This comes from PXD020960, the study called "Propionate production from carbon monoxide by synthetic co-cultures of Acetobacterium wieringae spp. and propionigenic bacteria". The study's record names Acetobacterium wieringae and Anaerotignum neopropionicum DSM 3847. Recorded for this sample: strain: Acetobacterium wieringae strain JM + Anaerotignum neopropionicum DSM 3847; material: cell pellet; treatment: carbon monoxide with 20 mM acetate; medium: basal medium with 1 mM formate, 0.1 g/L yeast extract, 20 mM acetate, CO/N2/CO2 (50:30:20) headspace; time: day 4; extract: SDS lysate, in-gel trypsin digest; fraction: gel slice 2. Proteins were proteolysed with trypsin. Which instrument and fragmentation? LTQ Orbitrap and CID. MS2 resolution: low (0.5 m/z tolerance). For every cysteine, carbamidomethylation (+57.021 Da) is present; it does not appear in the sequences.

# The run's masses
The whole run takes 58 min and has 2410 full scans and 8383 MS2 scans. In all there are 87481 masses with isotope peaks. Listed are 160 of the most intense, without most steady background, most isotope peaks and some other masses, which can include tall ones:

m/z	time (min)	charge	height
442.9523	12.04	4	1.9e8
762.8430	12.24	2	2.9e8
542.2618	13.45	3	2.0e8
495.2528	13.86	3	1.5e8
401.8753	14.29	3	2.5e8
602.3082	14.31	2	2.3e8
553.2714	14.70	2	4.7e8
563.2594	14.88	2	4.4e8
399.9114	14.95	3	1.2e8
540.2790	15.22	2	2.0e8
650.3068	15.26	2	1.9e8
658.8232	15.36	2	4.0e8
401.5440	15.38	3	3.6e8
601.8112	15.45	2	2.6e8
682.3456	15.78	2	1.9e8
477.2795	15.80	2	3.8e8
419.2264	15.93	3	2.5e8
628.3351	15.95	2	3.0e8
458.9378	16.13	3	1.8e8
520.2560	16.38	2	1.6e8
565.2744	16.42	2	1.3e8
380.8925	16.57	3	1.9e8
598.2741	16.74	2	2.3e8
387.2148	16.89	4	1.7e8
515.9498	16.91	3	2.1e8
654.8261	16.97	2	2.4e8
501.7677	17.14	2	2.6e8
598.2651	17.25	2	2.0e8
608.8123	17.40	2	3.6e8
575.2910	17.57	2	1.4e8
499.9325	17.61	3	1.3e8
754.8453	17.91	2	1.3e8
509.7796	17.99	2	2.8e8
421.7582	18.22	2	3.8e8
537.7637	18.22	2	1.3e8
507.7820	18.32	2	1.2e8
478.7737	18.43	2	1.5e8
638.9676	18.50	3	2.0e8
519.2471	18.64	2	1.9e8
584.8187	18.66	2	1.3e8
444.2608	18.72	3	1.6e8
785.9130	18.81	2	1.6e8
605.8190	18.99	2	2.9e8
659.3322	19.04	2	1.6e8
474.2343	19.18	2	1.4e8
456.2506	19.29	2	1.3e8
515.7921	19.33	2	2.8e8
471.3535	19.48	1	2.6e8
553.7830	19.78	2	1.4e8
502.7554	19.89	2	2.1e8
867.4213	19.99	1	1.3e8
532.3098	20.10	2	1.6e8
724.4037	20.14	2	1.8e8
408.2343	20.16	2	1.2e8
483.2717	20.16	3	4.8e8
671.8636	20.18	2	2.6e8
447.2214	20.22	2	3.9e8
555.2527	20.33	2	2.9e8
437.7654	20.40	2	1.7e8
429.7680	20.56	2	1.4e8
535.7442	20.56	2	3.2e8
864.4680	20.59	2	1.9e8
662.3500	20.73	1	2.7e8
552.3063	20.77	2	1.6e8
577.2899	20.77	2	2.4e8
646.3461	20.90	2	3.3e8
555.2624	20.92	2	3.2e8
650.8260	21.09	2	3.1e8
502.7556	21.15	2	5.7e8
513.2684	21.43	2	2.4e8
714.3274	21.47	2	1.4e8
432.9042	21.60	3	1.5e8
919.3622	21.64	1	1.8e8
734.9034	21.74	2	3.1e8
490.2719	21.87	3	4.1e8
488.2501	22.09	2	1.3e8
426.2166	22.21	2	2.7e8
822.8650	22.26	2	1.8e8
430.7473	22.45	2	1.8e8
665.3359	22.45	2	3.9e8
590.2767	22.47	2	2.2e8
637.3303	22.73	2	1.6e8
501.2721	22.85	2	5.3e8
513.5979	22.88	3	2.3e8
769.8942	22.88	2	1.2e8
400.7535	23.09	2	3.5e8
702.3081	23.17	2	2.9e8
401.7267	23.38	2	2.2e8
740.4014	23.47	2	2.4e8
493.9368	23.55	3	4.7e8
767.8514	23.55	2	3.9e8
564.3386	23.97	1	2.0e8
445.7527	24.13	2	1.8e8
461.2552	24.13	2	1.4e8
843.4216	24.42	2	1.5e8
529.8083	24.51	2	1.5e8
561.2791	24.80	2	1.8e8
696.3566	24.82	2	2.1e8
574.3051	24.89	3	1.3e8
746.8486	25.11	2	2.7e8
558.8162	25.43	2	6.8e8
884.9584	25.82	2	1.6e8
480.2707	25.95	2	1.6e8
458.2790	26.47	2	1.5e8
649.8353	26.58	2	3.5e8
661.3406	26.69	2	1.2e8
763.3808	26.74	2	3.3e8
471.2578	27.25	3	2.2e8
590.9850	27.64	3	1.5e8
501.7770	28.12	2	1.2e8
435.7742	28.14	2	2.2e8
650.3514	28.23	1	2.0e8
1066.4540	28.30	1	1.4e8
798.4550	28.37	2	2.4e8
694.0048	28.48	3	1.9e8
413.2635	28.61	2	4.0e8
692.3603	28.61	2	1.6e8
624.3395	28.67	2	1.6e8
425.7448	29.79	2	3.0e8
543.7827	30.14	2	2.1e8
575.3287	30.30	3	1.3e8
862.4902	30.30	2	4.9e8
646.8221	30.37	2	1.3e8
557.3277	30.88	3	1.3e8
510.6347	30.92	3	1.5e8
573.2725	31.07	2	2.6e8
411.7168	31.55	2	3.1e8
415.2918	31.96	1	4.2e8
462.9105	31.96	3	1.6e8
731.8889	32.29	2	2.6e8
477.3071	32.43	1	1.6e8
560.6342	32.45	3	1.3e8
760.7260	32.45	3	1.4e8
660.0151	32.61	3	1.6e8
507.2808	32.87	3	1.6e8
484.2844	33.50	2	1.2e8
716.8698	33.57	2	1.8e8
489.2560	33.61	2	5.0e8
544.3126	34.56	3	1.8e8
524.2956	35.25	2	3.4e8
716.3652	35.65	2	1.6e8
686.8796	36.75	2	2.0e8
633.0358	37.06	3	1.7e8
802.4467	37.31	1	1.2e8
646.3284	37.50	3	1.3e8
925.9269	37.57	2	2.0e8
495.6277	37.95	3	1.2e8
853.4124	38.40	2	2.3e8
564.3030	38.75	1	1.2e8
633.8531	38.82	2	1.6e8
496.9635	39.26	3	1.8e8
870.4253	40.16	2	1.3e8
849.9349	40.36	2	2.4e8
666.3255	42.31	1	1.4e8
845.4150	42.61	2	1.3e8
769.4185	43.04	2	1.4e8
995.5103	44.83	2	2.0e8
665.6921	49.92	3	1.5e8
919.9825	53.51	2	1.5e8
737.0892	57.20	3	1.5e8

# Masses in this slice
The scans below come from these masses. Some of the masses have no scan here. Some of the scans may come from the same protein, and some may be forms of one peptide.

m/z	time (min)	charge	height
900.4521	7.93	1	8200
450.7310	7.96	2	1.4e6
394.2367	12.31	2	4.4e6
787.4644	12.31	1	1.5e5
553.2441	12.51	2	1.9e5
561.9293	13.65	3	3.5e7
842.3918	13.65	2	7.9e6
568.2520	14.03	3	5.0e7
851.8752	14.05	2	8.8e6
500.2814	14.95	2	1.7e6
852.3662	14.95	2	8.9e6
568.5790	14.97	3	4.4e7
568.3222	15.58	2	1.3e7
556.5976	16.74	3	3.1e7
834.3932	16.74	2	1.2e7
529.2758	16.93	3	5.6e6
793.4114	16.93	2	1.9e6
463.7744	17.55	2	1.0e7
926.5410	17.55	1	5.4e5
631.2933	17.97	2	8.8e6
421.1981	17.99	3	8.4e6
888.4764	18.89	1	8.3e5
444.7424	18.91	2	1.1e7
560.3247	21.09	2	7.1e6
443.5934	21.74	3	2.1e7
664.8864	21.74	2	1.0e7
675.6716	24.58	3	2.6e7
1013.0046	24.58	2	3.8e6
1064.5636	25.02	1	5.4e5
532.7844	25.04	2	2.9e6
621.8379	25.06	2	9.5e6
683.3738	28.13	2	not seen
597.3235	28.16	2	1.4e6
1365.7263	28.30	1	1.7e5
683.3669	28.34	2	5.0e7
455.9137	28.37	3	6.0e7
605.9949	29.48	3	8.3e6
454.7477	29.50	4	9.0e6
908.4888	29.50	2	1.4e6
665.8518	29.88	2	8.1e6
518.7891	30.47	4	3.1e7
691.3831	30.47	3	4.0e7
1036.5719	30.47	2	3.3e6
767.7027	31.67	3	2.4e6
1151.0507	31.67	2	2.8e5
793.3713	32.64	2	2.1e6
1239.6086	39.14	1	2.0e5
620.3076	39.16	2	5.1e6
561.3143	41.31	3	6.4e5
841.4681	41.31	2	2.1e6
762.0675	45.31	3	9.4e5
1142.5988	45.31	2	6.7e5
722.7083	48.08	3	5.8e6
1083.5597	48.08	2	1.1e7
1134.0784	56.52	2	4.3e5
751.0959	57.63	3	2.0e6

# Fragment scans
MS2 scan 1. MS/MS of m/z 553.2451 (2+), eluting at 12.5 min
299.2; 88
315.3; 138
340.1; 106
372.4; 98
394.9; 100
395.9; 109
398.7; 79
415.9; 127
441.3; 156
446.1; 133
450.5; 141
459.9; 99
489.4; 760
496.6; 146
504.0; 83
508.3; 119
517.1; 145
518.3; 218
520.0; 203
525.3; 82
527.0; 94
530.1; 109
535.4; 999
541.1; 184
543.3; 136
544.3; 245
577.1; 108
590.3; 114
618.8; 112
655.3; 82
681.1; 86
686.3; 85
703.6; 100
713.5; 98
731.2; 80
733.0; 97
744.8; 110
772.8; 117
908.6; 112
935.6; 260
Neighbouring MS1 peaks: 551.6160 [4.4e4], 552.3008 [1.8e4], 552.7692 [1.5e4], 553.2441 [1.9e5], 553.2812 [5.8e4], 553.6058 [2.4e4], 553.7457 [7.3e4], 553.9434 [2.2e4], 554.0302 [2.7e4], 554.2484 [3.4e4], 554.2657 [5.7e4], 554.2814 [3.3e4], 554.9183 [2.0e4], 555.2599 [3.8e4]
Possible identities: not identified

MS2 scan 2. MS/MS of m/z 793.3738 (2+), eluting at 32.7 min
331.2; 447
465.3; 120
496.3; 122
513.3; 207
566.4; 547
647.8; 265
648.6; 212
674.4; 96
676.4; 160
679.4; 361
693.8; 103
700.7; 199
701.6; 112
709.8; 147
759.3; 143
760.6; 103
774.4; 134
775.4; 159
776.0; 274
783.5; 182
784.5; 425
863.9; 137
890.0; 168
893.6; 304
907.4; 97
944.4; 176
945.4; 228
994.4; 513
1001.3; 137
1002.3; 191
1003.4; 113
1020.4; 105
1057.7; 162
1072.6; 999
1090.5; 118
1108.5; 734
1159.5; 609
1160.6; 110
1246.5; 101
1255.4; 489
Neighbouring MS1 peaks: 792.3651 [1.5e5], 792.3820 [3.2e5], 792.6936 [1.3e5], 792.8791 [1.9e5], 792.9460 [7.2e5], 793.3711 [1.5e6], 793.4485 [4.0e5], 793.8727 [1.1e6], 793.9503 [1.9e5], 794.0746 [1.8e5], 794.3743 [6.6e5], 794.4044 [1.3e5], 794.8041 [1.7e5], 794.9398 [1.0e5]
Possible identities: {"CGLFNTDVITCTGK": "99%"}
Protein: Dihydroxy-acid dehydratase (ilvD_1, A0A136WDU4, Anaerotignum neopropionicum)
Fragment matches: b3 331.2, y4 465.3, y5 566.4, b6-NH3 676.4, y6 679.4, precursor-H2O 2+ 784.5, y8 893.6, b8 907.4, y9 994.4, b9 1020.4, y10-H2O 1090.5, y10 1108.5, y11 1255.4

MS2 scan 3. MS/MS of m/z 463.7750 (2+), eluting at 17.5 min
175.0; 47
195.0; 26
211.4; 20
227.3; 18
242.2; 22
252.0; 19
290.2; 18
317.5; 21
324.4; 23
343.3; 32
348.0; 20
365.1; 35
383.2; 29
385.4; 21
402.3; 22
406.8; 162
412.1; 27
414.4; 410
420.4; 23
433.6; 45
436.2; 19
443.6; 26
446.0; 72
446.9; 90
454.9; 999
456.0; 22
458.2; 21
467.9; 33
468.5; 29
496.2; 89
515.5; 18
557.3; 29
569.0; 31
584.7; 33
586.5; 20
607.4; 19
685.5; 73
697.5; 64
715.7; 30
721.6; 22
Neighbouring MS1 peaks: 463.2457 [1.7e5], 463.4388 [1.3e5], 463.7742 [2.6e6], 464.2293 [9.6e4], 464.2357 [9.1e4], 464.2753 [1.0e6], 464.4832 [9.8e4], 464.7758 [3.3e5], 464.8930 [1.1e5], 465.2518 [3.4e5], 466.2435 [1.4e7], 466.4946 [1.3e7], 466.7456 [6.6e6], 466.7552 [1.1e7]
Possible identities: {"QLTGIPAAR": "95%"}
Protein: Chaperone protein DnaK (dnaK, A0A5D0WN69)
Fragment matches: y1 175.0, b2 242.2, b3 343.3, b4-NH3 383.2, y4 414.4, precursor-H2O 2+ 454.9, b5-NH3 496.2, y7 685.5

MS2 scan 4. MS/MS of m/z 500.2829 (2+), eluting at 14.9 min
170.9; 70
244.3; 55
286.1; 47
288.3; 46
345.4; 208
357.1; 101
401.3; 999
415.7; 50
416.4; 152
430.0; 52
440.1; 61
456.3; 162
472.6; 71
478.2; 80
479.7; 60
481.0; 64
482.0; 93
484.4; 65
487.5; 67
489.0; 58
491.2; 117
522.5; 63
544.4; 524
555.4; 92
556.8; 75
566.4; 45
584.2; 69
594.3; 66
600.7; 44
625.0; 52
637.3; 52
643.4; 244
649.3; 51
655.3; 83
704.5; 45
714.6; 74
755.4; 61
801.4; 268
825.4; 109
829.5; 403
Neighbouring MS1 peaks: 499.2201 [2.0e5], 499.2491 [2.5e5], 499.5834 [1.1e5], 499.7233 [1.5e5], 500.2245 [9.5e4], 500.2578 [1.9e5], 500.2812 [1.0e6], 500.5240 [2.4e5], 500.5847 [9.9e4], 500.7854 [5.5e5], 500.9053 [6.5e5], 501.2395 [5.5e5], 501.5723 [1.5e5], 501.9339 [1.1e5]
Possible identities: {"VADAVQAGIR": "99%"}
Protein: Dihydroxy-acid dehydratase (ilvD_1, A0A136WDU4, Anaerotignum neopropionicum)
Fragment matches: b3 286.1, y2 288.3, y3 345.4, b4 357.1, y4 416.4, b5 456.3, precursor-H2O 2+ 491.2, y5 544.4, b6-H2O 566.4, b6 584.2, b7-H2O 637.3, y6 643.4, b7 655.3, y7 714.6, b9 825.4, y8 829.5

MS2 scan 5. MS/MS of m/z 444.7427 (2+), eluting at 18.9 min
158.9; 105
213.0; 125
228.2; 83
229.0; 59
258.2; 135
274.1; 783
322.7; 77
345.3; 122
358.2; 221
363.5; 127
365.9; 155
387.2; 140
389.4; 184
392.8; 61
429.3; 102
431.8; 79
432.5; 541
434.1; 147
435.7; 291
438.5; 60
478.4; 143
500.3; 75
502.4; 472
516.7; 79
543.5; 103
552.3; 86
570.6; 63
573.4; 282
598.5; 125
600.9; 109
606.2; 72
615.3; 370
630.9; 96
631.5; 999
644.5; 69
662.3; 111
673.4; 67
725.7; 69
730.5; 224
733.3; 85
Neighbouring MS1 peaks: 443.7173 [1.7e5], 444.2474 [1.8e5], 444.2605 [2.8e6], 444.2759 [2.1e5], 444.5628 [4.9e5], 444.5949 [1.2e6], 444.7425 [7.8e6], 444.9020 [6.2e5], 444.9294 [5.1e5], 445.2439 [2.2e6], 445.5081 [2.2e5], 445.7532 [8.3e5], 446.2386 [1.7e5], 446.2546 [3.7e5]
Possible identities: {"TGVEIDVR": "99%"}
Protein: Ferrous iron transport protein B (feoB_2, A0A1F2PGX5)
Fragment matches: b2 158.9, b3 258.2, y2 274.1, y6 2+ 365.9, b4 387.2, y3 389.4, precursor-H2O 2+ 435.7, b5 500.3, y4 502.4, b6 615.3, y5 631.5, y6 730.5

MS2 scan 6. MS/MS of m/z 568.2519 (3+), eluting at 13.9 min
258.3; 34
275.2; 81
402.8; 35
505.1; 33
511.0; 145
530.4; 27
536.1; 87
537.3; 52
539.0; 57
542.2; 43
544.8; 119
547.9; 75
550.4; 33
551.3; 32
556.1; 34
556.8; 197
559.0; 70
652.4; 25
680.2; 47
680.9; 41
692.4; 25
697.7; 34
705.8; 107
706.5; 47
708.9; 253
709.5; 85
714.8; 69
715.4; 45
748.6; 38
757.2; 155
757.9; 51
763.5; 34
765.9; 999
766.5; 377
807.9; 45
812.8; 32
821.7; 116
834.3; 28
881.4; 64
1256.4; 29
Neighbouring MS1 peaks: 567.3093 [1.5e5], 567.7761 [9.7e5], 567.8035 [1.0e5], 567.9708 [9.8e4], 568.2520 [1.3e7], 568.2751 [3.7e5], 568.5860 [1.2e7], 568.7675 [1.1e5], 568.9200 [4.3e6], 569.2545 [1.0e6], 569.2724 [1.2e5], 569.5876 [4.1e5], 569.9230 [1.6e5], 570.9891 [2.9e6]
Possible identities: {"ATNGNNHLGGDDFDQK": "99%"}
Protein: Chaperone protein DnaK (dnaK, A0A5D0WN69)
Fragment matches: y2 275.2, b8-H2O 2+ 402.8, y14 3+ 511.0, y15 3+ 544.8, y5 652.4, b14-H2O 2+ 705.8, y13 2+ 708.9, b14 2+ 714.8, y14-H2O 2+ or y14-NH3 2+ 757.2, y14 2+ 765.9, y8 881.4

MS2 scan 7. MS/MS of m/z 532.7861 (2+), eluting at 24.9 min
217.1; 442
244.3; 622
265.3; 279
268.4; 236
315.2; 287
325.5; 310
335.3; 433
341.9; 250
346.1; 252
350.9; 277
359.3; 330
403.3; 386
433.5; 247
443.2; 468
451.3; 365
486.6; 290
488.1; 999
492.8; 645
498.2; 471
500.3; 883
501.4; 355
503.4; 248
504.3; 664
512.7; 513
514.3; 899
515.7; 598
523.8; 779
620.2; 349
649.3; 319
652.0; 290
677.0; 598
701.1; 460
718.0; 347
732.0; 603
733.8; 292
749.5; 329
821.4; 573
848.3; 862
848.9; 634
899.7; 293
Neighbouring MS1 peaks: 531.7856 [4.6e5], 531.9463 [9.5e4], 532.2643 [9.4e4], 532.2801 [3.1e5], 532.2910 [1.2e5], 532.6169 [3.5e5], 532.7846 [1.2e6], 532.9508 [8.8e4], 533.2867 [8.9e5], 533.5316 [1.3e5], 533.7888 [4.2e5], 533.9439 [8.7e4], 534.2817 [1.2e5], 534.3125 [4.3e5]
Possible identities: {"TDFSSVIAPK": "98%"}
Protein: Flotillin-like protein FloA (floA, A0A136WB71, Anaerotignum neopropionicum)
Fragment matches: b2 217.1, y2 244.3, y3 315.2, b3-H2O 346.1, b4 451.3, precursor-H2O 2+ 523.8, b8 821.4, y8 848.3

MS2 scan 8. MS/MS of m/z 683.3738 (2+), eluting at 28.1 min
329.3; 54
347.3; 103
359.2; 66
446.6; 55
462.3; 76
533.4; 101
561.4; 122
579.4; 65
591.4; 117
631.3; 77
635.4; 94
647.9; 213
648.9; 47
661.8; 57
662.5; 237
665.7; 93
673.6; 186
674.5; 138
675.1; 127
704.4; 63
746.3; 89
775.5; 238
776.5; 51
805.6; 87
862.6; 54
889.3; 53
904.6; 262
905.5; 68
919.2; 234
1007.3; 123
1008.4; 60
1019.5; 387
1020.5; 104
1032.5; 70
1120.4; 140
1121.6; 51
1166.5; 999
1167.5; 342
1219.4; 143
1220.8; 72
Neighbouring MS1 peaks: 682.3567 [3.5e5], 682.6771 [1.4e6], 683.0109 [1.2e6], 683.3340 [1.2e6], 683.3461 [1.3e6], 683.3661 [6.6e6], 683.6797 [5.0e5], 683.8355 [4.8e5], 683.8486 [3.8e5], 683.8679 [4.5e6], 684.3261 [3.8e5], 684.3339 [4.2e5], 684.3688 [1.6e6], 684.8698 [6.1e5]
Possible identities: {"AKFDELTSDLVK": "90%"}
Protein: Chaperone protein DnaK (dnaK, A0A5D0WN69)
Fragment matches: b3-H2O 329.3, b3 347.3, y3 359.2, b4 462.3, y5 561.4, b5 591.4, y11 2+ 647.9, y6 662.5, b6 704.4, y7 775.5, y7 isotope 776.5, b7 805.6, y8 904.6, y8 isotope 905.5, y9 1019.5, y9 isotope 1020.5, b10 1120.4, b10 isotope 1121.6, y10 1166.5, y10 isotope 1167.5

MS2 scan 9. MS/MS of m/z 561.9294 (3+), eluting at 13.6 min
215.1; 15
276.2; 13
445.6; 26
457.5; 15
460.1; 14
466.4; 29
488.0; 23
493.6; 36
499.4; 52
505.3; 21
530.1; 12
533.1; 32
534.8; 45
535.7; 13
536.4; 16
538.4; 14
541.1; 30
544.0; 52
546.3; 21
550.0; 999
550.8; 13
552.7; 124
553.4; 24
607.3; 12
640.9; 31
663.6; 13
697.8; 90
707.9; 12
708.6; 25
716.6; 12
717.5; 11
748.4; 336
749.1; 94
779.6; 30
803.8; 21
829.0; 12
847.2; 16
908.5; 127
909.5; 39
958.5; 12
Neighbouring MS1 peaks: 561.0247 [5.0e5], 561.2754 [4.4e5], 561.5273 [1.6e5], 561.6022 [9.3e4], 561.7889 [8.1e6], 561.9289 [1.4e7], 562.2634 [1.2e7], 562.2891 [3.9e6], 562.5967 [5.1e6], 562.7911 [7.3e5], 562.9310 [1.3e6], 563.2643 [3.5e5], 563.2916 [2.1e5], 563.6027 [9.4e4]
Possible identities: {"STTNM(ox)SDEEIDKAVK": "90%"}
Protein: Chaperone protein DnaK (dnaK, A0A5D0WN69)
Fragment matches: y8 2+ 466.4, y13 3+ 499.4, y11 2+ 640.9, y12 2+ 697.8, y13 2+ 748.4

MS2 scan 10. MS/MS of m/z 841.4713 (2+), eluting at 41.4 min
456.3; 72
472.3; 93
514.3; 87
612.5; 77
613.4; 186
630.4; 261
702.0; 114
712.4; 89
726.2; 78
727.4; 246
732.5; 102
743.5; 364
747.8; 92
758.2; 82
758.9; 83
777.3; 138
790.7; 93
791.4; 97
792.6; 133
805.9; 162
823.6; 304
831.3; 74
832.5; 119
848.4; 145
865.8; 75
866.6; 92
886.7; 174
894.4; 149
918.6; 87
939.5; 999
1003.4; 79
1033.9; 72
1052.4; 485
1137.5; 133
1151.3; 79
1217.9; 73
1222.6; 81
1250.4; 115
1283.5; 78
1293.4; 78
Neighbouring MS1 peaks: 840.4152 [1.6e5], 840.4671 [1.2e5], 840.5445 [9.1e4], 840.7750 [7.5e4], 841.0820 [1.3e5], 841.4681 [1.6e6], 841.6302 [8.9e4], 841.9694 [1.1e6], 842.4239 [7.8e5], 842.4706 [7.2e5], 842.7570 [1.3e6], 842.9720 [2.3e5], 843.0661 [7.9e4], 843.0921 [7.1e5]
Possible identities: {"QFLAAVLPDPSTLGPR": "99%"}
Protein: Carboxynorspermidine synthase (ACWI_16260, A0A1F2PI93)
Fragment matches: b5-NH3 514.3, b6-NH3 or y6-NH3 613.4, y6 or b6 630.4, y7 727.4, b7 743.5, b8-NH3 823.6, precursor-H2O 2+ 832.5, y9 939.5, y10 1052.4, y12 1222.6

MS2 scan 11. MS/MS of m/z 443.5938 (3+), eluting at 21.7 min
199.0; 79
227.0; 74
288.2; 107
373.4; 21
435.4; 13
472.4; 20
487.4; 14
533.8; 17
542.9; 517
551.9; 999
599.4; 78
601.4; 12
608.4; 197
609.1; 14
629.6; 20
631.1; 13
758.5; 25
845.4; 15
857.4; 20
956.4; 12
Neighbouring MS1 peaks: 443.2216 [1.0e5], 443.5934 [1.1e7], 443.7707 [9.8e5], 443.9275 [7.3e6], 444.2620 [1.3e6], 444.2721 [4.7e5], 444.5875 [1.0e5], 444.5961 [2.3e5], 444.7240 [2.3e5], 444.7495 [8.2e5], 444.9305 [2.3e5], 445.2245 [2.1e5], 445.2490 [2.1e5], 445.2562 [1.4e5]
Possible identities: {"LIEKDEEVLLK": "99%"}
Protein: Ferrous iron transport protein B (feoB_2, A0A1F2PGX5)
Fragment matches: a2 199.0, b2 227.0, y3 373.4, y4 472.4, y9-H2O 2+ 542.9, y9 2+ 551.9, b5 599.4, y5 601.4, y10 2+ 608.4, y7 845.4, b7 857.4, b8 956.4

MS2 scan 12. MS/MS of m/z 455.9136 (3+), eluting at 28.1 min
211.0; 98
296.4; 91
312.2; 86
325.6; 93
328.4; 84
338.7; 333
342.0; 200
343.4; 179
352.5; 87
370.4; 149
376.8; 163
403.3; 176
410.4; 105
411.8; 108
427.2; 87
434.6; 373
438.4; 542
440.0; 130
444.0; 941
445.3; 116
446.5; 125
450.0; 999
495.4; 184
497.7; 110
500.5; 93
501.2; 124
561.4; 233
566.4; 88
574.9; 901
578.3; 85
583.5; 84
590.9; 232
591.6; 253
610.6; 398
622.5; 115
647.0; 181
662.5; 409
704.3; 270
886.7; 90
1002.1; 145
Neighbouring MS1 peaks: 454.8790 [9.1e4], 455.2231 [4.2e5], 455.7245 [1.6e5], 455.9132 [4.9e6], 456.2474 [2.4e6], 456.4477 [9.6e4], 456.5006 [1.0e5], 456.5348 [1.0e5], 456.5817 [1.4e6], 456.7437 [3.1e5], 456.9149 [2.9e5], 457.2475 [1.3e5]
The same neutral mass as scan 8, in a different charge state and at about the same time. The peaks in common include that scan's b6, y5 and y6.
Possible identities: {"AKFDELTSDLVK": "98%"}
Protein: Chaperone protein DnaK (dnaK, A0A5D0WN69)
Fragment matches: b5 2+ 296.4, b7 2+ 403.3, b4-NH3 445.3, precursor-H2O 3+ 450.0, b9-H2O 2+ 495.4, y5 561.4, y10-H2O 2+ 574.9, b11 2+ 610.6, y6 662.5, b6 704.3

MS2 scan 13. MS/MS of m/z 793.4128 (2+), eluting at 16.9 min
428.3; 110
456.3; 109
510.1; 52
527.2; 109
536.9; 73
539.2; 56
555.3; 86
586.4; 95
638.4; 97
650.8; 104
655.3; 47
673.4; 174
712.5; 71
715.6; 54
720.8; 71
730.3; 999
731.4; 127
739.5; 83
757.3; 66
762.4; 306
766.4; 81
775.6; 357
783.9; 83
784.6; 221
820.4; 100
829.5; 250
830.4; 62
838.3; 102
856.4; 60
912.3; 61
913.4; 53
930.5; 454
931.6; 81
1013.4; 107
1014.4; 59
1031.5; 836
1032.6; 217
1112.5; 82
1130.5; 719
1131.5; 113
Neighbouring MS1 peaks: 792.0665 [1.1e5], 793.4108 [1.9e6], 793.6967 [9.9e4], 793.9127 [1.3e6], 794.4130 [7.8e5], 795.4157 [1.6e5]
Possible identities: {"VGEGIVTTVGSSQSHK": "99%"}
Protein: Flotillin-like protein FloA (floA, A0A136WB71, Anaerotignum neopropionicum)
Fragment matches: a5 428.3, b5 456.3, a6 527.2, b6 555.3, y5 586.4, b7-H2O 638.4, y13 2+ 650.8, y6-H2O 655.3, y6 673.4, y7-H2O 712.5, y14 2+ 715.6, y7 730.3, y7 isotope 731.4, precursor-H2O 2+ 784.6, y8 829.5, y8 isotope 830.4, b9 856.4, y9-H2O 912.3, y9 930.5, y9 isotope 931.6, y10-H2O 1013.4, y10 1031.5, y10 isotope 1032.6, y11-H2O 1112.5, y11 1130.5, y11 isotope 1131.5

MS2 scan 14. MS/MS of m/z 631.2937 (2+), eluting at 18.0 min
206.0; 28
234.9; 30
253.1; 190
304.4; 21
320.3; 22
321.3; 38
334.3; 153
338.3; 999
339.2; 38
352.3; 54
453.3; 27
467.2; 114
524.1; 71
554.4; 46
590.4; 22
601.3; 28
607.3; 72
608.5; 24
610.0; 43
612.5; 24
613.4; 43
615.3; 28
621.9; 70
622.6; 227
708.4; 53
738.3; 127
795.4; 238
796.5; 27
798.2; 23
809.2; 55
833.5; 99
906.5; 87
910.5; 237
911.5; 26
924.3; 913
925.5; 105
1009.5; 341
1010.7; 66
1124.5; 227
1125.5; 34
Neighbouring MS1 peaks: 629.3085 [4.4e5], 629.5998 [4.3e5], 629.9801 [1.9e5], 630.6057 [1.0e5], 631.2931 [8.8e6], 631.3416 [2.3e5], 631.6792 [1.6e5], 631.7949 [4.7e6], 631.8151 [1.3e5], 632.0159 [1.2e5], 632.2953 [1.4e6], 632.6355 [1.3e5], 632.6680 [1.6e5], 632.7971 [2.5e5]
Possible identities: {"HDVDSAIADYR": "99%"}
Protein: Ferrous iron transport protein B (feoB_2, A0A1F2PGX5)
Fragment matches: b2-H2O 234.9, b2 253.1, b3-H2O 334.3, y2 338.3, b3 352.3, y3 453.3, b4 467.2, y4 524.1, b6-H2O 607.3, precursor-H2O 2+ 622.6, y6 708.4, b7 738.3, y7 795.4, y7 isotope 796.5, b8 809.2, b9-H2O 906.5, y8 910.5, y8 isotope 911.5, b9 924.3, y9 1009.5, y10 1124.5, y10 isotope 1125.5

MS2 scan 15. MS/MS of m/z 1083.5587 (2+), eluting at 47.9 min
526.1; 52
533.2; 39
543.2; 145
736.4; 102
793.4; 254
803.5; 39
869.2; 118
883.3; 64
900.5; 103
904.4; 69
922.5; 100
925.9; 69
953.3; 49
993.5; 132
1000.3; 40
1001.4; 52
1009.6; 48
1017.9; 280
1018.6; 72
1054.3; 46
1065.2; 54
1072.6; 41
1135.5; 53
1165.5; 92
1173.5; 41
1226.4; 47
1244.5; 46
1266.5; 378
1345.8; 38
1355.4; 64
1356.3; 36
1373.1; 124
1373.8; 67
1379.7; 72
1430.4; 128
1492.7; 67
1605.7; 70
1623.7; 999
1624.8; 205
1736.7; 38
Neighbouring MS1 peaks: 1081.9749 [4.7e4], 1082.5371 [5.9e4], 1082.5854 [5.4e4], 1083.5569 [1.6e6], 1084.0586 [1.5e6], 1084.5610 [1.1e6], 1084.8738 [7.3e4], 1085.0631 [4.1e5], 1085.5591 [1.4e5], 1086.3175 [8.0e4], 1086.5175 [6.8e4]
Possible identities: {"SDINLPFITATAEGPQHLEL": "99%"}
Protein: Chaperone protein DnaK (dnaK, A0A5D0WN69)
Fragment matches: b5-NH3 526.1, b5 543.2, y6 736.4, y7 793.4, y15-H2O 2+ 803.5, y16 2+ 869.2, b8-NH3 883.3, b8 900.5, y8-H2O 904.4, y8 922.5, y9 993.5, b9 1001.4, b19 2+ 1017.9, b10 1072.6, y11 1165.5, b11 1173.5, b12 1244.5, y12 1266.5, b13 1373.8, y13 1379.7, y15-H2O 1605.7, y15 1623.7, y15 isotope 1624.8

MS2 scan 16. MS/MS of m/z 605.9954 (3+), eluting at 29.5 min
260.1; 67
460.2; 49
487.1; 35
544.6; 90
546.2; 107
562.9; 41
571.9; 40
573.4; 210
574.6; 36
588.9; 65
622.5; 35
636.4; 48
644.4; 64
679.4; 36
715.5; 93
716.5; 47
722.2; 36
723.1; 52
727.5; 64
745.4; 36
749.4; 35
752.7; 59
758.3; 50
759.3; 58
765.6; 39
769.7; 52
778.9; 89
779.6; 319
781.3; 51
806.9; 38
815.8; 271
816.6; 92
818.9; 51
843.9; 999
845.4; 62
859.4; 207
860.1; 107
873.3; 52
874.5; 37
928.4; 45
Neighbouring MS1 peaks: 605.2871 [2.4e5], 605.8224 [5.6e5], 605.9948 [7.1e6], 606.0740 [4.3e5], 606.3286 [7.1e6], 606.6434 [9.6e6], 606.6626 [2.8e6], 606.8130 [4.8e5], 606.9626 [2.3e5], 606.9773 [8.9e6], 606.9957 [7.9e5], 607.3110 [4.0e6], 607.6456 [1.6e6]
Possible identities: {"VSDEDKAKVEAAIAELK": "99%"}
Protein: Chaperone protein DnaK (dnaK, A0A5D0WN69)
Fragment matches: y2 260.1, y4 460.2, b5 546.2, y11 2+ 571.9, y5 573.4, y5 isotope 574.6, b12 2+ 622.5, y6 644.4, y7 715.5, y7 isotope 716.5, b7 745.4, b15 2+ 778.9, y15 2+ 815.8, y16 2+ 859.4

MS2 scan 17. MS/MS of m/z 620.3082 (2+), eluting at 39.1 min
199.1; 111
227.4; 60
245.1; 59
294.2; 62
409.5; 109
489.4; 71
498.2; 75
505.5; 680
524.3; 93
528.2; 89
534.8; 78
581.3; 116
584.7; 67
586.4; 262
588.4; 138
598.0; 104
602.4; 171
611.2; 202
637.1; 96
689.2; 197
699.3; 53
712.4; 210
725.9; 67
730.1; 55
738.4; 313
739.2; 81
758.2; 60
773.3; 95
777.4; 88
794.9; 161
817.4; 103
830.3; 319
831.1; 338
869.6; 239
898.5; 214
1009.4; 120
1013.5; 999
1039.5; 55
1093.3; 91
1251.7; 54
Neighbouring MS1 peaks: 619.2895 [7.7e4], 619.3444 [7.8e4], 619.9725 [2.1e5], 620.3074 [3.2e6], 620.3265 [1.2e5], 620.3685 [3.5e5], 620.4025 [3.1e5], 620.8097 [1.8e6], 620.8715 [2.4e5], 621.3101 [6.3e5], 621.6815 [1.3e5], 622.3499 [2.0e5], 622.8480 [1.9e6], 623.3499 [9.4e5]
Possible identities: {"IIDWMASEFK": "99%"}
Protein: Chaperone protein DnaK (dnaK, A0A5D0WN69)
Fragment matches: a2 199.1, y2 294.2, y8-H2O 2+ 498.2, b4 528.2, y5 581.3, precursor-H2O 2+ 611.2, y6 712.4, b7 817.4, y7 898.5, y8 1013.5

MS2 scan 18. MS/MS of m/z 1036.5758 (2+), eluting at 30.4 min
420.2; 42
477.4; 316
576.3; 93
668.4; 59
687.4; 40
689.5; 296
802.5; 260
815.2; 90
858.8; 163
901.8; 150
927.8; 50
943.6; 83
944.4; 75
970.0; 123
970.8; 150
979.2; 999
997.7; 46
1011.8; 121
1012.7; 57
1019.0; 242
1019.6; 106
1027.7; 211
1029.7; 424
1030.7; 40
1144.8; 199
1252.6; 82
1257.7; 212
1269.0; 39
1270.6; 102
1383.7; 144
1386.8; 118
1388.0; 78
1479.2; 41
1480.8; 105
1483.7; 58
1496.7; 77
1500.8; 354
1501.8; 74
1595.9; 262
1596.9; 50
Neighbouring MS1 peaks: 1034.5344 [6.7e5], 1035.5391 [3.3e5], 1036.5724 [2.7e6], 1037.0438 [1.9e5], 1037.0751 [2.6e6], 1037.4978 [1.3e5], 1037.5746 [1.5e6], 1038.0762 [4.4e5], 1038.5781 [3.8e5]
Possible identities: {"DAGLSKNELDKVILVGGSTR": "99%"}
Protein: Chaperone protein DnaK (dnaK, A0A5D0WN69)
Fragment matches: y4 420.2, y5 477.4, y6 576.3, b7-H2O 668.4, y7 689.5, y8 802.5, y15 2+ or b8 815.2, y16 2+ 858.8, y18 2+ 943.6, y19 2+ 979.2, precursor-H2O 2+ 1027.7, y10 1029.7, y10 isotope 1030.7, y11 1144.8, b12-H2O 1252.6, y12 1257.7, b12 1270.6, b13 1383.7, y13 1386.8, y13 isotope 1388.0, y14-NH3 1483.7, y14 1500.8, y14 isotope 1501.8, b15 1595.9, b15 isotope 1596.9

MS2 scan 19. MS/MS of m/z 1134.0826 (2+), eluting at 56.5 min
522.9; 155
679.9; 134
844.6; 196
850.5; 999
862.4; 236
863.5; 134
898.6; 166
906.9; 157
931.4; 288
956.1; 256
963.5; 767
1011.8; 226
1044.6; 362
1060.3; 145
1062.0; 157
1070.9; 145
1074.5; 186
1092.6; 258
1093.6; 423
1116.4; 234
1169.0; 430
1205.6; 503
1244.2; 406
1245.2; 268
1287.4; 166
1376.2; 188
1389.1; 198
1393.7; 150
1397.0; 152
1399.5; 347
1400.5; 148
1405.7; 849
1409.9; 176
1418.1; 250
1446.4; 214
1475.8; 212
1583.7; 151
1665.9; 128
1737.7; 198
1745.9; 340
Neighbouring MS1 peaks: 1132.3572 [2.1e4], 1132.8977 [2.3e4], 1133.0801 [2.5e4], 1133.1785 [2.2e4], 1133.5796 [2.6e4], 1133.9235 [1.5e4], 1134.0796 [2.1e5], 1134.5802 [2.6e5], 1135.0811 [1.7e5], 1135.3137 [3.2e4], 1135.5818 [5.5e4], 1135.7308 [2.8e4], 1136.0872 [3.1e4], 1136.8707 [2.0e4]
Possible identities: {"DLGGGTFDVSILELGDGVFEVK": "90%"}
Protein: Chaperone protein DnaK (dnaK, A0A5D0WN69)
Fragment matches: y8 850.5, b9 862.4, b9 isotope 863.5, b10-H2O 931.4, y9 963.5, b11-H2O 1044.6, y10-H2O 1074.5, y10 1092.6, y11 1205.6, y13 1405.7, b18 1745.9

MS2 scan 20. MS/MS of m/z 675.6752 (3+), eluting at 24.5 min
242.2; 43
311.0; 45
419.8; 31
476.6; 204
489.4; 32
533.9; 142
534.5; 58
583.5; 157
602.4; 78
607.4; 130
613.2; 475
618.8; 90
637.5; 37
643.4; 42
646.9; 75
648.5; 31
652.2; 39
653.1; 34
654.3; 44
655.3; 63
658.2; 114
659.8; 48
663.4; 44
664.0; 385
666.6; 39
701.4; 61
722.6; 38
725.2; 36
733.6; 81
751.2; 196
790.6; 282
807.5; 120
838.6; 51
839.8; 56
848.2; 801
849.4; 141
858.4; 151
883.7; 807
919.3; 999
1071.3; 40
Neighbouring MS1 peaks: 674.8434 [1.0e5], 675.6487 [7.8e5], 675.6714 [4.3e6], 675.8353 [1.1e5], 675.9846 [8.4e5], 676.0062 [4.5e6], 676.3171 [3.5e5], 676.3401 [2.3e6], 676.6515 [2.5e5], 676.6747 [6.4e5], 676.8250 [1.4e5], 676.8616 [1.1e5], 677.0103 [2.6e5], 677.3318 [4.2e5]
Possible identities: {"STAADNQTAVDIHVLQGER": "99%"}
Protein: Chaperone protein DnaK (dnaK, A0A5D0WN69)
Fragment matches: b3-H2O 242.2, y7 2+ 419.8, y8 2+ 476.6, y9 2+ 533.9, y10 2+ 583.5, y5 602.4, y17 3+ 613.2, y11 2+ 618.8, y18 3+ 646.9, y6 701.4, y13 2+ 733.6, y14 2+ 790.6, y7 838.6, y15 2+ 848.2, y16 2+ 883.7, y17 2+ 919.3

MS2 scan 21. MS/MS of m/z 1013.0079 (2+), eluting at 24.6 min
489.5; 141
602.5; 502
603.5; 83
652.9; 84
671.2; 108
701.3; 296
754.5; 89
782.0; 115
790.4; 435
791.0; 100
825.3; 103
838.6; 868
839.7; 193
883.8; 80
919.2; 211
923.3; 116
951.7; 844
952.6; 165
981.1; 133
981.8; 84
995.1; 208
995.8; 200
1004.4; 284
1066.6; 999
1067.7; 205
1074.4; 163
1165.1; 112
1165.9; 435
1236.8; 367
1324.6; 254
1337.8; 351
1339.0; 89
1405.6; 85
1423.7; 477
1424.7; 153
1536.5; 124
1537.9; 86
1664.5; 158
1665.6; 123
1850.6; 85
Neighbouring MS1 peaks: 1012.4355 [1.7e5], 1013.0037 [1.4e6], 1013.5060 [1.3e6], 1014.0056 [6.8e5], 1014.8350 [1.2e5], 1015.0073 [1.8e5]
The same neutral mass as scan 20, at another charge and at about the same time. Recurring here: scan 20's y5, y6, y7, y14 2+, y16 2+ and y17 2+.
Possible identities: {"STAADNQTAVDIHVLQGER": "99%"}
Protein: Chaperone protein DnaK (dnaK, A0A5D0WN69)
Fragment matches: y4 489.5, y5 602.5, y5 isotope 603.5, b7-NH3 671.2, y6 701.3, y14 2+ 790.4, y7 838.6, y7 isotope 839.7, y16 2+ 883.8, y17 2+ 919.2, y8 951.7, y8 isotope 952.6, precursor-H2O 2+ 1004.4, y9 1066.6, y9 isotope 1067.7, b11 1074.4, y10 1165.9, y11 1236.8, b13 1324.6, y12 1337.8, y12 isotope 1339.0, b14-H2O 1405.6, b14 1423.7, b14 isotope 1424.7

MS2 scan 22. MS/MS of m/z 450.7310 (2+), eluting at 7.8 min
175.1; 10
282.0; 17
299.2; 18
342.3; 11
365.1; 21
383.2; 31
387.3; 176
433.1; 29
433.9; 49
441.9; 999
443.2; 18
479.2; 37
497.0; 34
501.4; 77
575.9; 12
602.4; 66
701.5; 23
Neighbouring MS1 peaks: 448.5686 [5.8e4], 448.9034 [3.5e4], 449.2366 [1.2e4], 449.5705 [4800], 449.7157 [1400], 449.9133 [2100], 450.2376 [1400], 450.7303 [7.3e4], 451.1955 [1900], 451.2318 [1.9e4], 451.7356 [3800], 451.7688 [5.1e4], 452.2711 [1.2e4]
Possible identities: {"QAVTNPDR": "99%"}
Protein: Chaperone protein DnaK (dnaK, A0A5D0WN69)
Fragment matches: b4-NH3 383.2, y3 387.3, precursor-H2O 2+ 441.9, y4 501.4, y5 602.4, y6 701.5

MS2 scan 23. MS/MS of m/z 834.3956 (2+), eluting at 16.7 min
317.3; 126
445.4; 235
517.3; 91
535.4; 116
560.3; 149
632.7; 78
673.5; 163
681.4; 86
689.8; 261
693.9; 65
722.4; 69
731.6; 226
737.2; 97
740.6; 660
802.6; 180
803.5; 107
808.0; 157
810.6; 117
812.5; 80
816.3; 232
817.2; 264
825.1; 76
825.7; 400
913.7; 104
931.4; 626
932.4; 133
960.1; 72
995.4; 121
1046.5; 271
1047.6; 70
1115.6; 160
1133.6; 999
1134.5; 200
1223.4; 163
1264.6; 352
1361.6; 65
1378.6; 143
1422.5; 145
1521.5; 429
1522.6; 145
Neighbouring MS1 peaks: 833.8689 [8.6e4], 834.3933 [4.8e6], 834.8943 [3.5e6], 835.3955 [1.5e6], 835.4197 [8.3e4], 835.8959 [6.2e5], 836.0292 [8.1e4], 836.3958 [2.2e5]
Against scan 9, this peptide measures about 15.99 Da lighter. Moved by the same mass, divided by the ion's charge: that scan's y11 2+ to 632.7, y12 2+ to 689.8, y13 2+ to 740.6.
Possible identities: {"STTNMSDEEIDKAVK": "99%"}
Protein: Chaperone protein DnaK (dnaK, A0A5D0WN69)
Fragment matches: y3 317.3, y4 445.4, b5-H2O 517.3, y5 560.3, y11 2+ 632.7, y6 673.5, y12 2+ 689.8, b7 737.2, y13 2+ 740.6, y7 802.6, y7 isotope 803.5, precursor-H2O 2+ 825.7, y8 931.4, y8 isotope 932.4, b9 995.4, y9 1046.5, y9 isotope 1047.6, y10-H2O 1115.6, y10 1133.6, y10 isotope 1134.5, b11 1223.4, y11 1264.6, y12-NH3 1361.6, y12 1378.6, b13 1422.5, b14 1521.5, b14 isotope 1522.6

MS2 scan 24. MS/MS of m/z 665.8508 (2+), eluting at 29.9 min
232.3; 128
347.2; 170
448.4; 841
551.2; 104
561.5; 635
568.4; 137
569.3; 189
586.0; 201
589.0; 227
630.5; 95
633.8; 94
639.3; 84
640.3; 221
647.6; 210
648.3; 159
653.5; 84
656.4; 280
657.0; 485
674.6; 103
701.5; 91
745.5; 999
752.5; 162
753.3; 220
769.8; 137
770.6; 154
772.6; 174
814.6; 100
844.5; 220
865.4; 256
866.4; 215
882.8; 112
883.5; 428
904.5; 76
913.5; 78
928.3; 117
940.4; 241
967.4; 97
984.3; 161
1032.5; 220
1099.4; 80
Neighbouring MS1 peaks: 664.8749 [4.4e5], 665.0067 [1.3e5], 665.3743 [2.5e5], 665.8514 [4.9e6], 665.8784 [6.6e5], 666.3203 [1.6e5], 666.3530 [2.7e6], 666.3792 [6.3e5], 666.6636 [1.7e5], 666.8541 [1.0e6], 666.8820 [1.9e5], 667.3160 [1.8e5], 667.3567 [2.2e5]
Possible identities: {"GLDNSVALITDGR": "99%"}
Protein: Dihydroxy-acid dehydratase (ilvD_1, A0A136WDU4, Anaerotignum neopropionicum)
Fragment matches: y2 232.3, y3 347.2, y4 448.4, y5 561.5, b6-H2O 568.4, b6-NH3 569.3, b7-H2O 639.3, b7-NH3 640.3, precursor-H2O 2+ 657.0, y6 674.6, y7 745.5, b8-H2O 752.5, b8-NH3 753.3, b8 770.6, y8 844.5, b9-H2O 865.4, b9 883.5, y9-H2O 913.5, b10-NH3 967.4, b11 1099.4

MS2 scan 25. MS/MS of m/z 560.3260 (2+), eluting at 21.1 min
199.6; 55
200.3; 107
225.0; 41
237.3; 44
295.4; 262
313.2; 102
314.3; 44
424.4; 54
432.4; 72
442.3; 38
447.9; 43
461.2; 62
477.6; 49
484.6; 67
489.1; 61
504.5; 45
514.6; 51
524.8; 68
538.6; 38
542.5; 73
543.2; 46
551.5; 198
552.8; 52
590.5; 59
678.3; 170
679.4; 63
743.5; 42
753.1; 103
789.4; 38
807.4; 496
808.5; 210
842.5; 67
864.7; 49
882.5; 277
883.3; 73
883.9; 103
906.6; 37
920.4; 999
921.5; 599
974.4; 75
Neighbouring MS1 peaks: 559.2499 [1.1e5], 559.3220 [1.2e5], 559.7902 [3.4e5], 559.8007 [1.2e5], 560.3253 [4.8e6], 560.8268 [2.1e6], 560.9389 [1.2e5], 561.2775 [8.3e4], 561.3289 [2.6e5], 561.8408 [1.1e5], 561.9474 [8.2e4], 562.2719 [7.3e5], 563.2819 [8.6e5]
Possible identities: {"AKIELSTVMK": "99%"}
Protein: Chaperone protein DnaK (dnaK, A0A5D0WN69)
Fragment matches: b2 200.3, b3 313.2, b4 442.3, y9 2+ 524.8, precursor-H2O 2+ 551.5, y6 678.3, y6 isotope 679.4, b7 743.5, y7-H2O 789.4, y7 807.4, y7 isotope 808.5, b8 842.5, y8 920.4, y8 isotope 921.5

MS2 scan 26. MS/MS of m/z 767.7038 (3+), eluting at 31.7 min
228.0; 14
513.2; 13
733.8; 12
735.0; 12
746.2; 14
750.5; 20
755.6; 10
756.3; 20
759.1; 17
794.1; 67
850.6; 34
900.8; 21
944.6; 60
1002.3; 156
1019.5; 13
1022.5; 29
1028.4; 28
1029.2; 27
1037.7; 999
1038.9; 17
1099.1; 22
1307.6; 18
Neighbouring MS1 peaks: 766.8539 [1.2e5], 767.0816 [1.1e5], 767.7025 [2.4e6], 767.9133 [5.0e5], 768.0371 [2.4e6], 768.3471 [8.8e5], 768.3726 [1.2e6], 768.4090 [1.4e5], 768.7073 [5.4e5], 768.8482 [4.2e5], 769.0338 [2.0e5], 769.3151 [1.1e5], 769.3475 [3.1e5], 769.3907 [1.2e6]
Possible identities: {"NIADSTIYQTEQSLKEM(ox)EGK": "90%"}
Protein: Chaperone protein DnaK (dnaK, A0A5D0WN69)
Fragment matches: y13 2+ 794.1, y15 2+ 900.8, y16 2+ 944.6, y17 2+ 1002.3, y18-H2O 2+ 1028.4, y18 2+ 1037.7

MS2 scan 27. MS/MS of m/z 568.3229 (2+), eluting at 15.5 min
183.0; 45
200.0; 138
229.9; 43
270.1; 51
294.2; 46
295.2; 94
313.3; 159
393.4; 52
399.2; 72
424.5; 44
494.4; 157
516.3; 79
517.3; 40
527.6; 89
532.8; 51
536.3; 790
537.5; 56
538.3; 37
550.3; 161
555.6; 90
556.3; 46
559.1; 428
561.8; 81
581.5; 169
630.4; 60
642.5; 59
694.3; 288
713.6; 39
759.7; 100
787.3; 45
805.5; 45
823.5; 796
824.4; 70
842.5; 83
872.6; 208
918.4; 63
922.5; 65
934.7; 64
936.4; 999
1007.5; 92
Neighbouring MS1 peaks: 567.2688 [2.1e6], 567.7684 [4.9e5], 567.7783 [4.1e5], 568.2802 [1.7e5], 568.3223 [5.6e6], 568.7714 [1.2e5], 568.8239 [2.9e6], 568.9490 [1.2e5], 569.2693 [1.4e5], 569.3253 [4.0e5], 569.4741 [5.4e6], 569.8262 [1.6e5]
Relative to scan 25, this peptide measures about 15.99 Da heavier. The peaks in common include that scan's b2, b3 and b8. Moved by the same mass, divided by the ion's charge: that scan's y6 to 694.3, y7 to 823.5, y8 to 936.4, y9 2+ to 532.8.
Possible identities: {"AKIELSTVM(ox)K": "99%"}
Protein: Chaperone protein DnaK (dnaK, A0A5D0WN69)
Fragment matches: b2-NH3 183.0, b2 200.0, y2 294.2, b3-H2O 295.2, b3 313.3, y3 393.4, b4-H2O 424.5, y4 494.4, y9 2+ 532.8, b5 555.6, precursor-H2O 2+ 559.1, y5 581.5, b6 642.5, y6 694.3, y7-H2O 805.5, y7 823.5, b8 842.5, y8-H2O 918.4, y8 936.4

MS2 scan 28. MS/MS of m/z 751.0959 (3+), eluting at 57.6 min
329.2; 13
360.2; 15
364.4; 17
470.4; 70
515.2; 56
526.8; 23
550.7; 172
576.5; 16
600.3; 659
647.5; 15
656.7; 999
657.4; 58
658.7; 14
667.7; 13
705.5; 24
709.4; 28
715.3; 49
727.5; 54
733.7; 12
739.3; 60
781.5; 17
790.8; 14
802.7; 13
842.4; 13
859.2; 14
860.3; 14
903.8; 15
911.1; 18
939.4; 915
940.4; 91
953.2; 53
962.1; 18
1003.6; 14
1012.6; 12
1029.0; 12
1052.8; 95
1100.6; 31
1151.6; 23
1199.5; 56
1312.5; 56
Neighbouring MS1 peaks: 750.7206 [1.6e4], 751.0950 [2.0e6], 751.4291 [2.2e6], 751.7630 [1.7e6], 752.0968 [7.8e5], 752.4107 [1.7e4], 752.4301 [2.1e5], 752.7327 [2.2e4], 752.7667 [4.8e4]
Possible identities: {"M(ox)IVPLQFLAAVLPDPSTLGPR": "90%"}
Protein: Carboxynorspermidine synthase (ACWI_16260, A0A1F2PI93)
Fragment matches: y9 2+ 470.4, y10 2+ 526.8, b10 2+ 550.7, b11 2+ 600.3, b12 2+ 656.7, b13 2+ 705.5, y7-H2O 709.4, y7 727.5, y9 939.4, y9 isotope 940.4, b18-H2O 2+ 953.2, y20 2+ 1052.8, b10 1100.6, y11 1151.6, b11 1199.5

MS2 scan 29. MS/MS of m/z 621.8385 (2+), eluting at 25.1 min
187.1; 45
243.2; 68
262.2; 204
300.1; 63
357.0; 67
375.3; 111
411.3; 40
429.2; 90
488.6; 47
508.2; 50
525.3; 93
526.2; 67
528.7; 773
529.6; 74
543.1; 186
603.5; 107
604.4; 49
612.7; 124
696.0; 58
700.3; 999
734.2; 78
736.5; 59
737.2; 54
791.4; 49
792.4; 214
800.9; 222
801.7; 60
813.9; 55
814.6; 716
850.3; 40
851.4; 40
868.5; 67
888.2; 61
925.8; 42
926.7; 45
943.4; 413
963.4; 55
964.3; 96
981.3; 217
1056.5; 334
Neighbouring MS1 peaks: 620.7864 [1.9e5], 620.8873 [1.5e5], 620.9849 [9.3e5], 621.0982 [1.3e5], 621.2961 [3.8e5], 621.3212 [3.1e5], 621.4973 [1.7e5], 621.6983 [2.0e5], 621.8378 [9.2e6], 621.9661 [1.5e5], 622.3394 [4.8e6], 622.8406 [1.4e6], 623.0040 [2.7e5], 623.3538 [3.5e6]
Possible identities: {"SVLENPDLISR": "99%"}
Protein: Flotillin-like protein FloA (floA, A0A136WB71, Anaerotignum neopropionicum)
Fragment matches: b2 187.1, y2 262.2, b3 300.1, y3 375.3, b4-H2O 411.3, b4 429.2, b5-H2O 525.3, y9 2+ 528.7, b5 543.1, y5 603.5, y5 isotope 604.4, precursor-H2O 2+ 612.7, y6 700.3, b7-H2O 737.2, y7 814.6, b8-H2O 850.3, b8-NH3 851.4, b8 868.5, y8 943.4, b9-H2O 963.4, b9-NH3 964.3, b9 981.3, y9 1056.5

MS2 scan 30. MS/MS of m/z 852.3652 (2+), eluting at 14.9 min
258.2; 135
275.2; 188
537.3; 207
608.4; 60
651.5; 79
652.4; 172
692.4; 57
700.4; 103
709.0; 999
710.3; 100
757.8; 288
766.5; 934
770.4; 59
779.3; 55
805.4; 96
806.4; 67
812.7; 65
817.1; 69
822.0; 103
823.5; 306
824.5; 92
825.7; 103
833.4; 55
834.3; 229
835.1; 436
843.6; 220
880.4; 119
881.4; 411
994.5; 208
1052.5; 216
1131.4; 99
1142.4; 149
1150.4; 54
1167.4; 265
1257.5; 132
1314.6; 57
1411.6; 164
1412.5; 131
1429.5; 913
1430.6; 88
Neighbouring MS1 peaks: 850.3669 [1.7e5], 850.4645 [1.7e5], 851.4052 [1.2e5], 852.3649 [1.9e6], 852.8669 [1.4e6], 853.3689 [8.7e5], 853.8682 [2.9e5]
Against scan 6, the neutral mass is about 0.98 Da heavier. Recurring here: that scan's y2, y5, y8 and y13 2+.
Possible identities: {"ATN(deam)GNNHLGGDDFDQK": "85%", "ATNGNN(deam)HLGGDDFDQK": "10%", "ATNGN(deam)NHLGGDDFDQK": "5%"}
Protein: Chaperone protein DnaK (dnaK, A0A5D0WN69)
Fragment matches (top candidate): y2-NH3 258.2, y2 275.2, y4 537.3, y5 652.4, b7-H2O 692.4, y13 2+ 709.0, b7 710.3, y14 2+ 766.5, b15-H2O 2+ 770.4, b15 2+ 779.3, b8-H2O 805.4, y15 2+ 817.1, b8 823.5, precursor-H2O 2+ 843.6, b9 880.4, y8 881.4, y9 994.5, b11 1052.5, b12-NH3 1150.4, b12 1167.4, b13 1314.6, b14-H2O 1411.6, b14 1429.5, b14 isotope 1430.6

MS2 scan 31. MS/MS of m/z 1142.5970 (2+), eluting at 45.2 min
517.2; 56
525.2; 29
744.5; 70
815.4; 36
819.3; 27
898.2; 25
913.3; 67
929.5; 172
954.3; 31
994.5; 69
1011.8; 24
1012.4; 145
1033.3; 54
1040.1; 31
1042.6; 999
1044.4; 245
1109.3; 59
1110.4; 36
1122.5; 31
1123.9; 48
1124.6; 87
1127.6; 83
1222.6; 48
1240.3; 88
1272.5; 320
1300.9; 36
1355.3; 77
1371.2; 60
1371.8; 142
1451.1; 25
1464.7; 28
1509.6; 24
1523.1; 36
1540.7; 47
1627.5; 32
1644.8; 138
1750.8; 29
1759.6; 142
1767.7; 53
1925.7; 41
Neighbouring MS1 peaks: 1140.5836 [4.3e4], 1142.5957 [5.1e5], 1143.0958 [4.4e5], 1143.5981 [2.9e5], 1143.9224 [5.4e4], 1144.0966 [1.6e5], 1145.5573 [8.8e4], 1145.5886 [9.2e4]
Possible identities: {"LSPAGVDCLVDLDNAGGISAVLK": "99%"}
Protein: Dihydroxy-acid dehydratase (ilvD_1, A0A136WDU4, Anaerotignum neopropionicum)
Fragment matches: y5 517.2, b6 525.2, y8 744.5, y9 815.4, b9 913.3, y10 929.5, b10-H2O 994.5, b10 1012.4, y21 2+ 1042.6, y11 1044.4, b11-H2O 1109.3, b11-H2O isotope 1110.4, b11 1127.6, b12-H2O 1222.6, b12 1240.3, y13 1272.5, y14 1371.8, b15 1540.7, y16 1644.8, b18-NH3 1750.8, y17 1759.6, b18 1767.7, b20 1925.7

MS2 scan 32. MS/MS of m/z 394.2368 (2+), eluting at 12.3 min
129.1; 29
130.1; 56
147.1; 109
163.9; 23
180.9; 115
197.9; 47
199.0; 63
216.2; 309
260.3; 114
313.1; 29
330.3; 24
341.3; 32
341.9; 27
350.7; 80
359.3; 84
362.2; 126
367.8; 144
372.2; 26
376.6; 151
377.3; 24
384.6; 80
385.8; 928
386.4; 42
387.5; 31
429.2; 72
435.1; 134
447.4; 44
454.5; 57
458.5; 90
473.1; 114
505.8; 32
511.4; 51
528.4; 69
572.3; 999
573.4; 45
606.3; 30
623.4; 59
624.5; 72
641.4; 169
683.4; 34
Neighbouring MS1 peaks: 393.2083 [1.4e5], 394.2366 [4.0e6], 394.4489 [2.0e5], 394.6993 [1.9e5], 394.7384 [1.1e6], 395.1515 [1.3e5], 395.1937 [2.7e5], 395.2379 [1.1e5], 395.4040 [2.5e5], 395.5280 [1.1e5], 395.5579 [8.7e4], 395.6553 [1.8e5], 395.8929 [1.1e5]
Possible identities: {"SQNVVIK": "99%"}
Protein: Chaperone protein DnaK (dnaK, A0A5D0WN69)
Fragment matches: y1-H2O 129.1, y1-NH3 130.1, y1 147.1, b2-NH3 199.0, b2 216.2, y2 260.3, b3-NH3 313.1, b3 330.3, y3-H2O 341.3, y6 2+ 350.7, y3 359.3, b4 429.2, y4 458.5, b5-NH3 511.4, b5 528.4, y5 572.3, y5 isotope 573.4, b6-H2O 623.4, b6-NH3 624.5, b6 641.4, y6-NH3 683.4

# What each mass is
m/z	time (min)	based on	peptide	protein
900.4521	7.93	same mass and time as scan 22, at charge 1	QAVTNPDR	dnaK
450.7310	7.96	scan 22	QAVTNPDR	dnaK
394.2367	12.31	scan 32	SQNVVIK	dnaK
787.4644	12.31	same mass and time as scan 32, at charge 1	SQNVVIK	dnaK
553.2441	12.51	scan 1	no label	-
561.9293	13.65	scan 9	STTNM(ox)SDEEIDKAVK	dnaK
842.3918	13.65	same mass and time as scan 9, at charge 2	STTNM(ox)SDEEIDKAVK	dnaK
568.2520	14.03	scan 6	ATNGNNHLGGDDFDQK	dnaK
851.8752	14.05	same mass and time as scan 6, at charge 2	ATNGNNHLGGDDFDQK	dnaK
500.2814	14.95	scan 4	VADAVQAGIR	Dihydroxy-acid dehydratase (A0A136WDU4)
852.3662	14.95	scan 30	ATN(deam)GNNHLGGDDFDQK (site uncertain)	dnaK
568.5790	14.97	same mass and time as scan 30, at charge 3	ATN(deam)GNNHLGGDDFDQK (site uncertain)	dnaK
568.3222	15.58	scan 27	AKIELSTVM(ox)K	dnaK
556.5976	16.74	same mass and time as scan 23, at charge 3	STTNMSDEEIDKAVK	dnaK
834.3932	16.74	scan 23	STTNMSDEEIDKAVK	dnaK
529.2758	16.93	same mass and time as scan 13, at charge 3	VGEGIVTTVGSSQSHK	floA
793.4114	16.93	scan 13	VGEGIVTTVGSSQSHK	floA
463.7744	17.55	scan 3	QLTGIPAAR	dnaK
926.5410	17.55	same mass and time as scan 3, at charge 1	QLTGIPAAR	dnaK
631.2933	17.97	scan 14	HDVDSAIADYR	Ferrous iron transport protein B (A0A1F2PGX5)
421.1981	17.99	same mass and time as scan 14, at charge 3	HDVDSAIADYR	Ferrous iron transport protein B (A0A1F2PGX5)
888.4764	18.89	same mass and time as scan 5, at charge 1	TGVEIDVR	Ferrous iron transport protein B (A0A1F2PGX5)
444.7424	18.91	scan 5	TGVEIDVR	Ferrous iron transport protein B (A0A1F2PGX5)
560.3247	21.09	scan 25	AKIELSTVMK	dnaK
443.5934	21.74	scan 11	LIEKDEEVLLK	Ferrous iron transport protein B (A0A1F2PGX5)
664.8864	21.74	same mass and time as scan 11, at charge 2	LIEKDEEVLLK	Ferrous iron transport protein B (A0A1F2PGX5)
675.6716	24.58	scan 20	STAADNQTAVDIHVLQGER	dnaK
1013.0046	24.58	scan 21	STAADNQTAVDIHVLQGER	dnaK
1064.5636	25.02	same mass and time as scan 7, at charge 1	TDFSSVIAPK	floA
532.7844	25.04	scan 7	TDFSSVIAPK	floA
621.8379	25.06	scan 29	SVLENPDLISR	floA
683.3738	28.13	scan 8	AKFDELTSDLVK	dnaK
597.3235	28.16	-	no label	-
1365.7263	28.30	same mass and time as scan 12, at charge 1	AKFDELTSDLVK	dnaK
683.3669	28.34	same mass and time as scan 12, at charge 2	AKFDELTSDLVK	dnaK
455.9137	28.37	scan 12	AKFDELTSDLVK	dnaK
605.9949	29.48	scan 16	VSDEDKAKVEAAIAELK	dnaK
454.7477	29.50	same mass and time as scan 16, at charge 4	VSDEDKAKVEAAIAELK	dnaK
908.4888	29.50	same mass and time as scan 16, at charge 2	VSDEDKAKVEAAIAELK	dnaK
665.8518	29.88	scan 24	GLDNSVALITDGR	Dihydroxy-acid dehydratase (A0A136WDU4)
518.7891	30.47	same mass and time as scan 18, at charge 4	DAGLSKNELDKVILVGGSTR	dnaK
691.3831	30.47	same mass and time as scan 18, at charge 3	DAGLSKNELDKVILVGGSTR	dnaK
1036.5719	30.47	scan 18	DAGLSKNELDKVILVGGSTR	dnaK
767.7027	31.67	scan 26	NIADSTIYQTEQSLKEM(ox)EGK	dnaK
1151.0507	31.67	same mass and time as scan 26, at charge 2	NIADSTIYQTEQSLKEM(ox)EGK	dnaK
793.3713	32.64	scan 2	CGLFNTDVITCTGK	Dihydroxy-acid dehydratase (A0A136WDU4)
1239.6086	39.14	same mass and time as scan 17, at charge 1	IIDWMASEFK	dnaK
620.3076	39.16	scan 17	IIDWMASEFK	dnaK
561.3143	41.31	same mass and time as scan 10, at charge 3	QFLAAVLPDPSTLGPR	Carboxynorspermidine synthase (A0A1F2PI93)
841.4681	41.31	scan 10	QFLAAVLPDPSTLGPR	Carboxynorspermidine synthase (A0A1F2PI93)
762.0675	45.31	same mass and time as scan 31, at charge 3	LSPAGVDCLVDLDNAGGISAVLK	Dihydroxy-acid dehydratase (A0A136WDU4)
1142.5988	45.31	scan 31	LSPAGVDCLVDLDNAGGISAVLK	Dihydroxy-acid dehydratase (A0A136WDU4)
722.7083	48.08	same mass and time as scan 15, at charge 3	SDINLPFITATAEGPQHLEL	dnaK
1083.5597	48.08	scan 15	SDINLPFITATAEGPQHLEL	dnaK
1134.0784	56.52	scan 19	DLGGGTFDVSILELGDGVFEVK	dnaK
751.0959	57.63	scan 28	M(ox)IVPLQFLAAVLPDPSTLGPR	Carboxynorspermidine synthase (A0A1F2PI93)

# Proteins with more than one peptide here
- Scans 2, 4, 24 and 31: 4 peptides of Dihydroxy-acid dehydratase (ilvD_1, A0A136WDU4, Anaerotignum neopropionicum). These scans cover residues 53-62, 304-326, 331-344 and 455-467 of its 553 residues.
- Scans 3, 6, 8, 9, 12, 15, 16, 17, 18, 19, 20, 21, 22, 23, 25, 26, 27, 30 and 32: 14 peptides of Chaperone protein DnaK (dnaK, A0A5D0WN69). These scans cover residues 59-66, 171-218, 242-271, 276-287, 299-318, 400-418, 431-439, 469-490 and 510-546 of its 608 residues.
- Scans 5, 11 and 14: 3 peptides of Ferrous iron transport protein B (feoB_2, A0A1F2PGX5). These scans cover residues 123-130, 209-219 and 243-253 of its 673 residues.
- Scans 7, 13 and 29: 3 peptides of Flotillin-like protein FloA (floA, A0A136WB71, Anaerotignum neopropionicum). These scans cover residues 175-201 and 319-328 of its 335 residues.
- Scans 10 and 28: 2 peptides of Carboxynorspermidine synthase (ACWI_16260, A0A1F2PI93). These scans cover residues 280-300 of its 399 residues.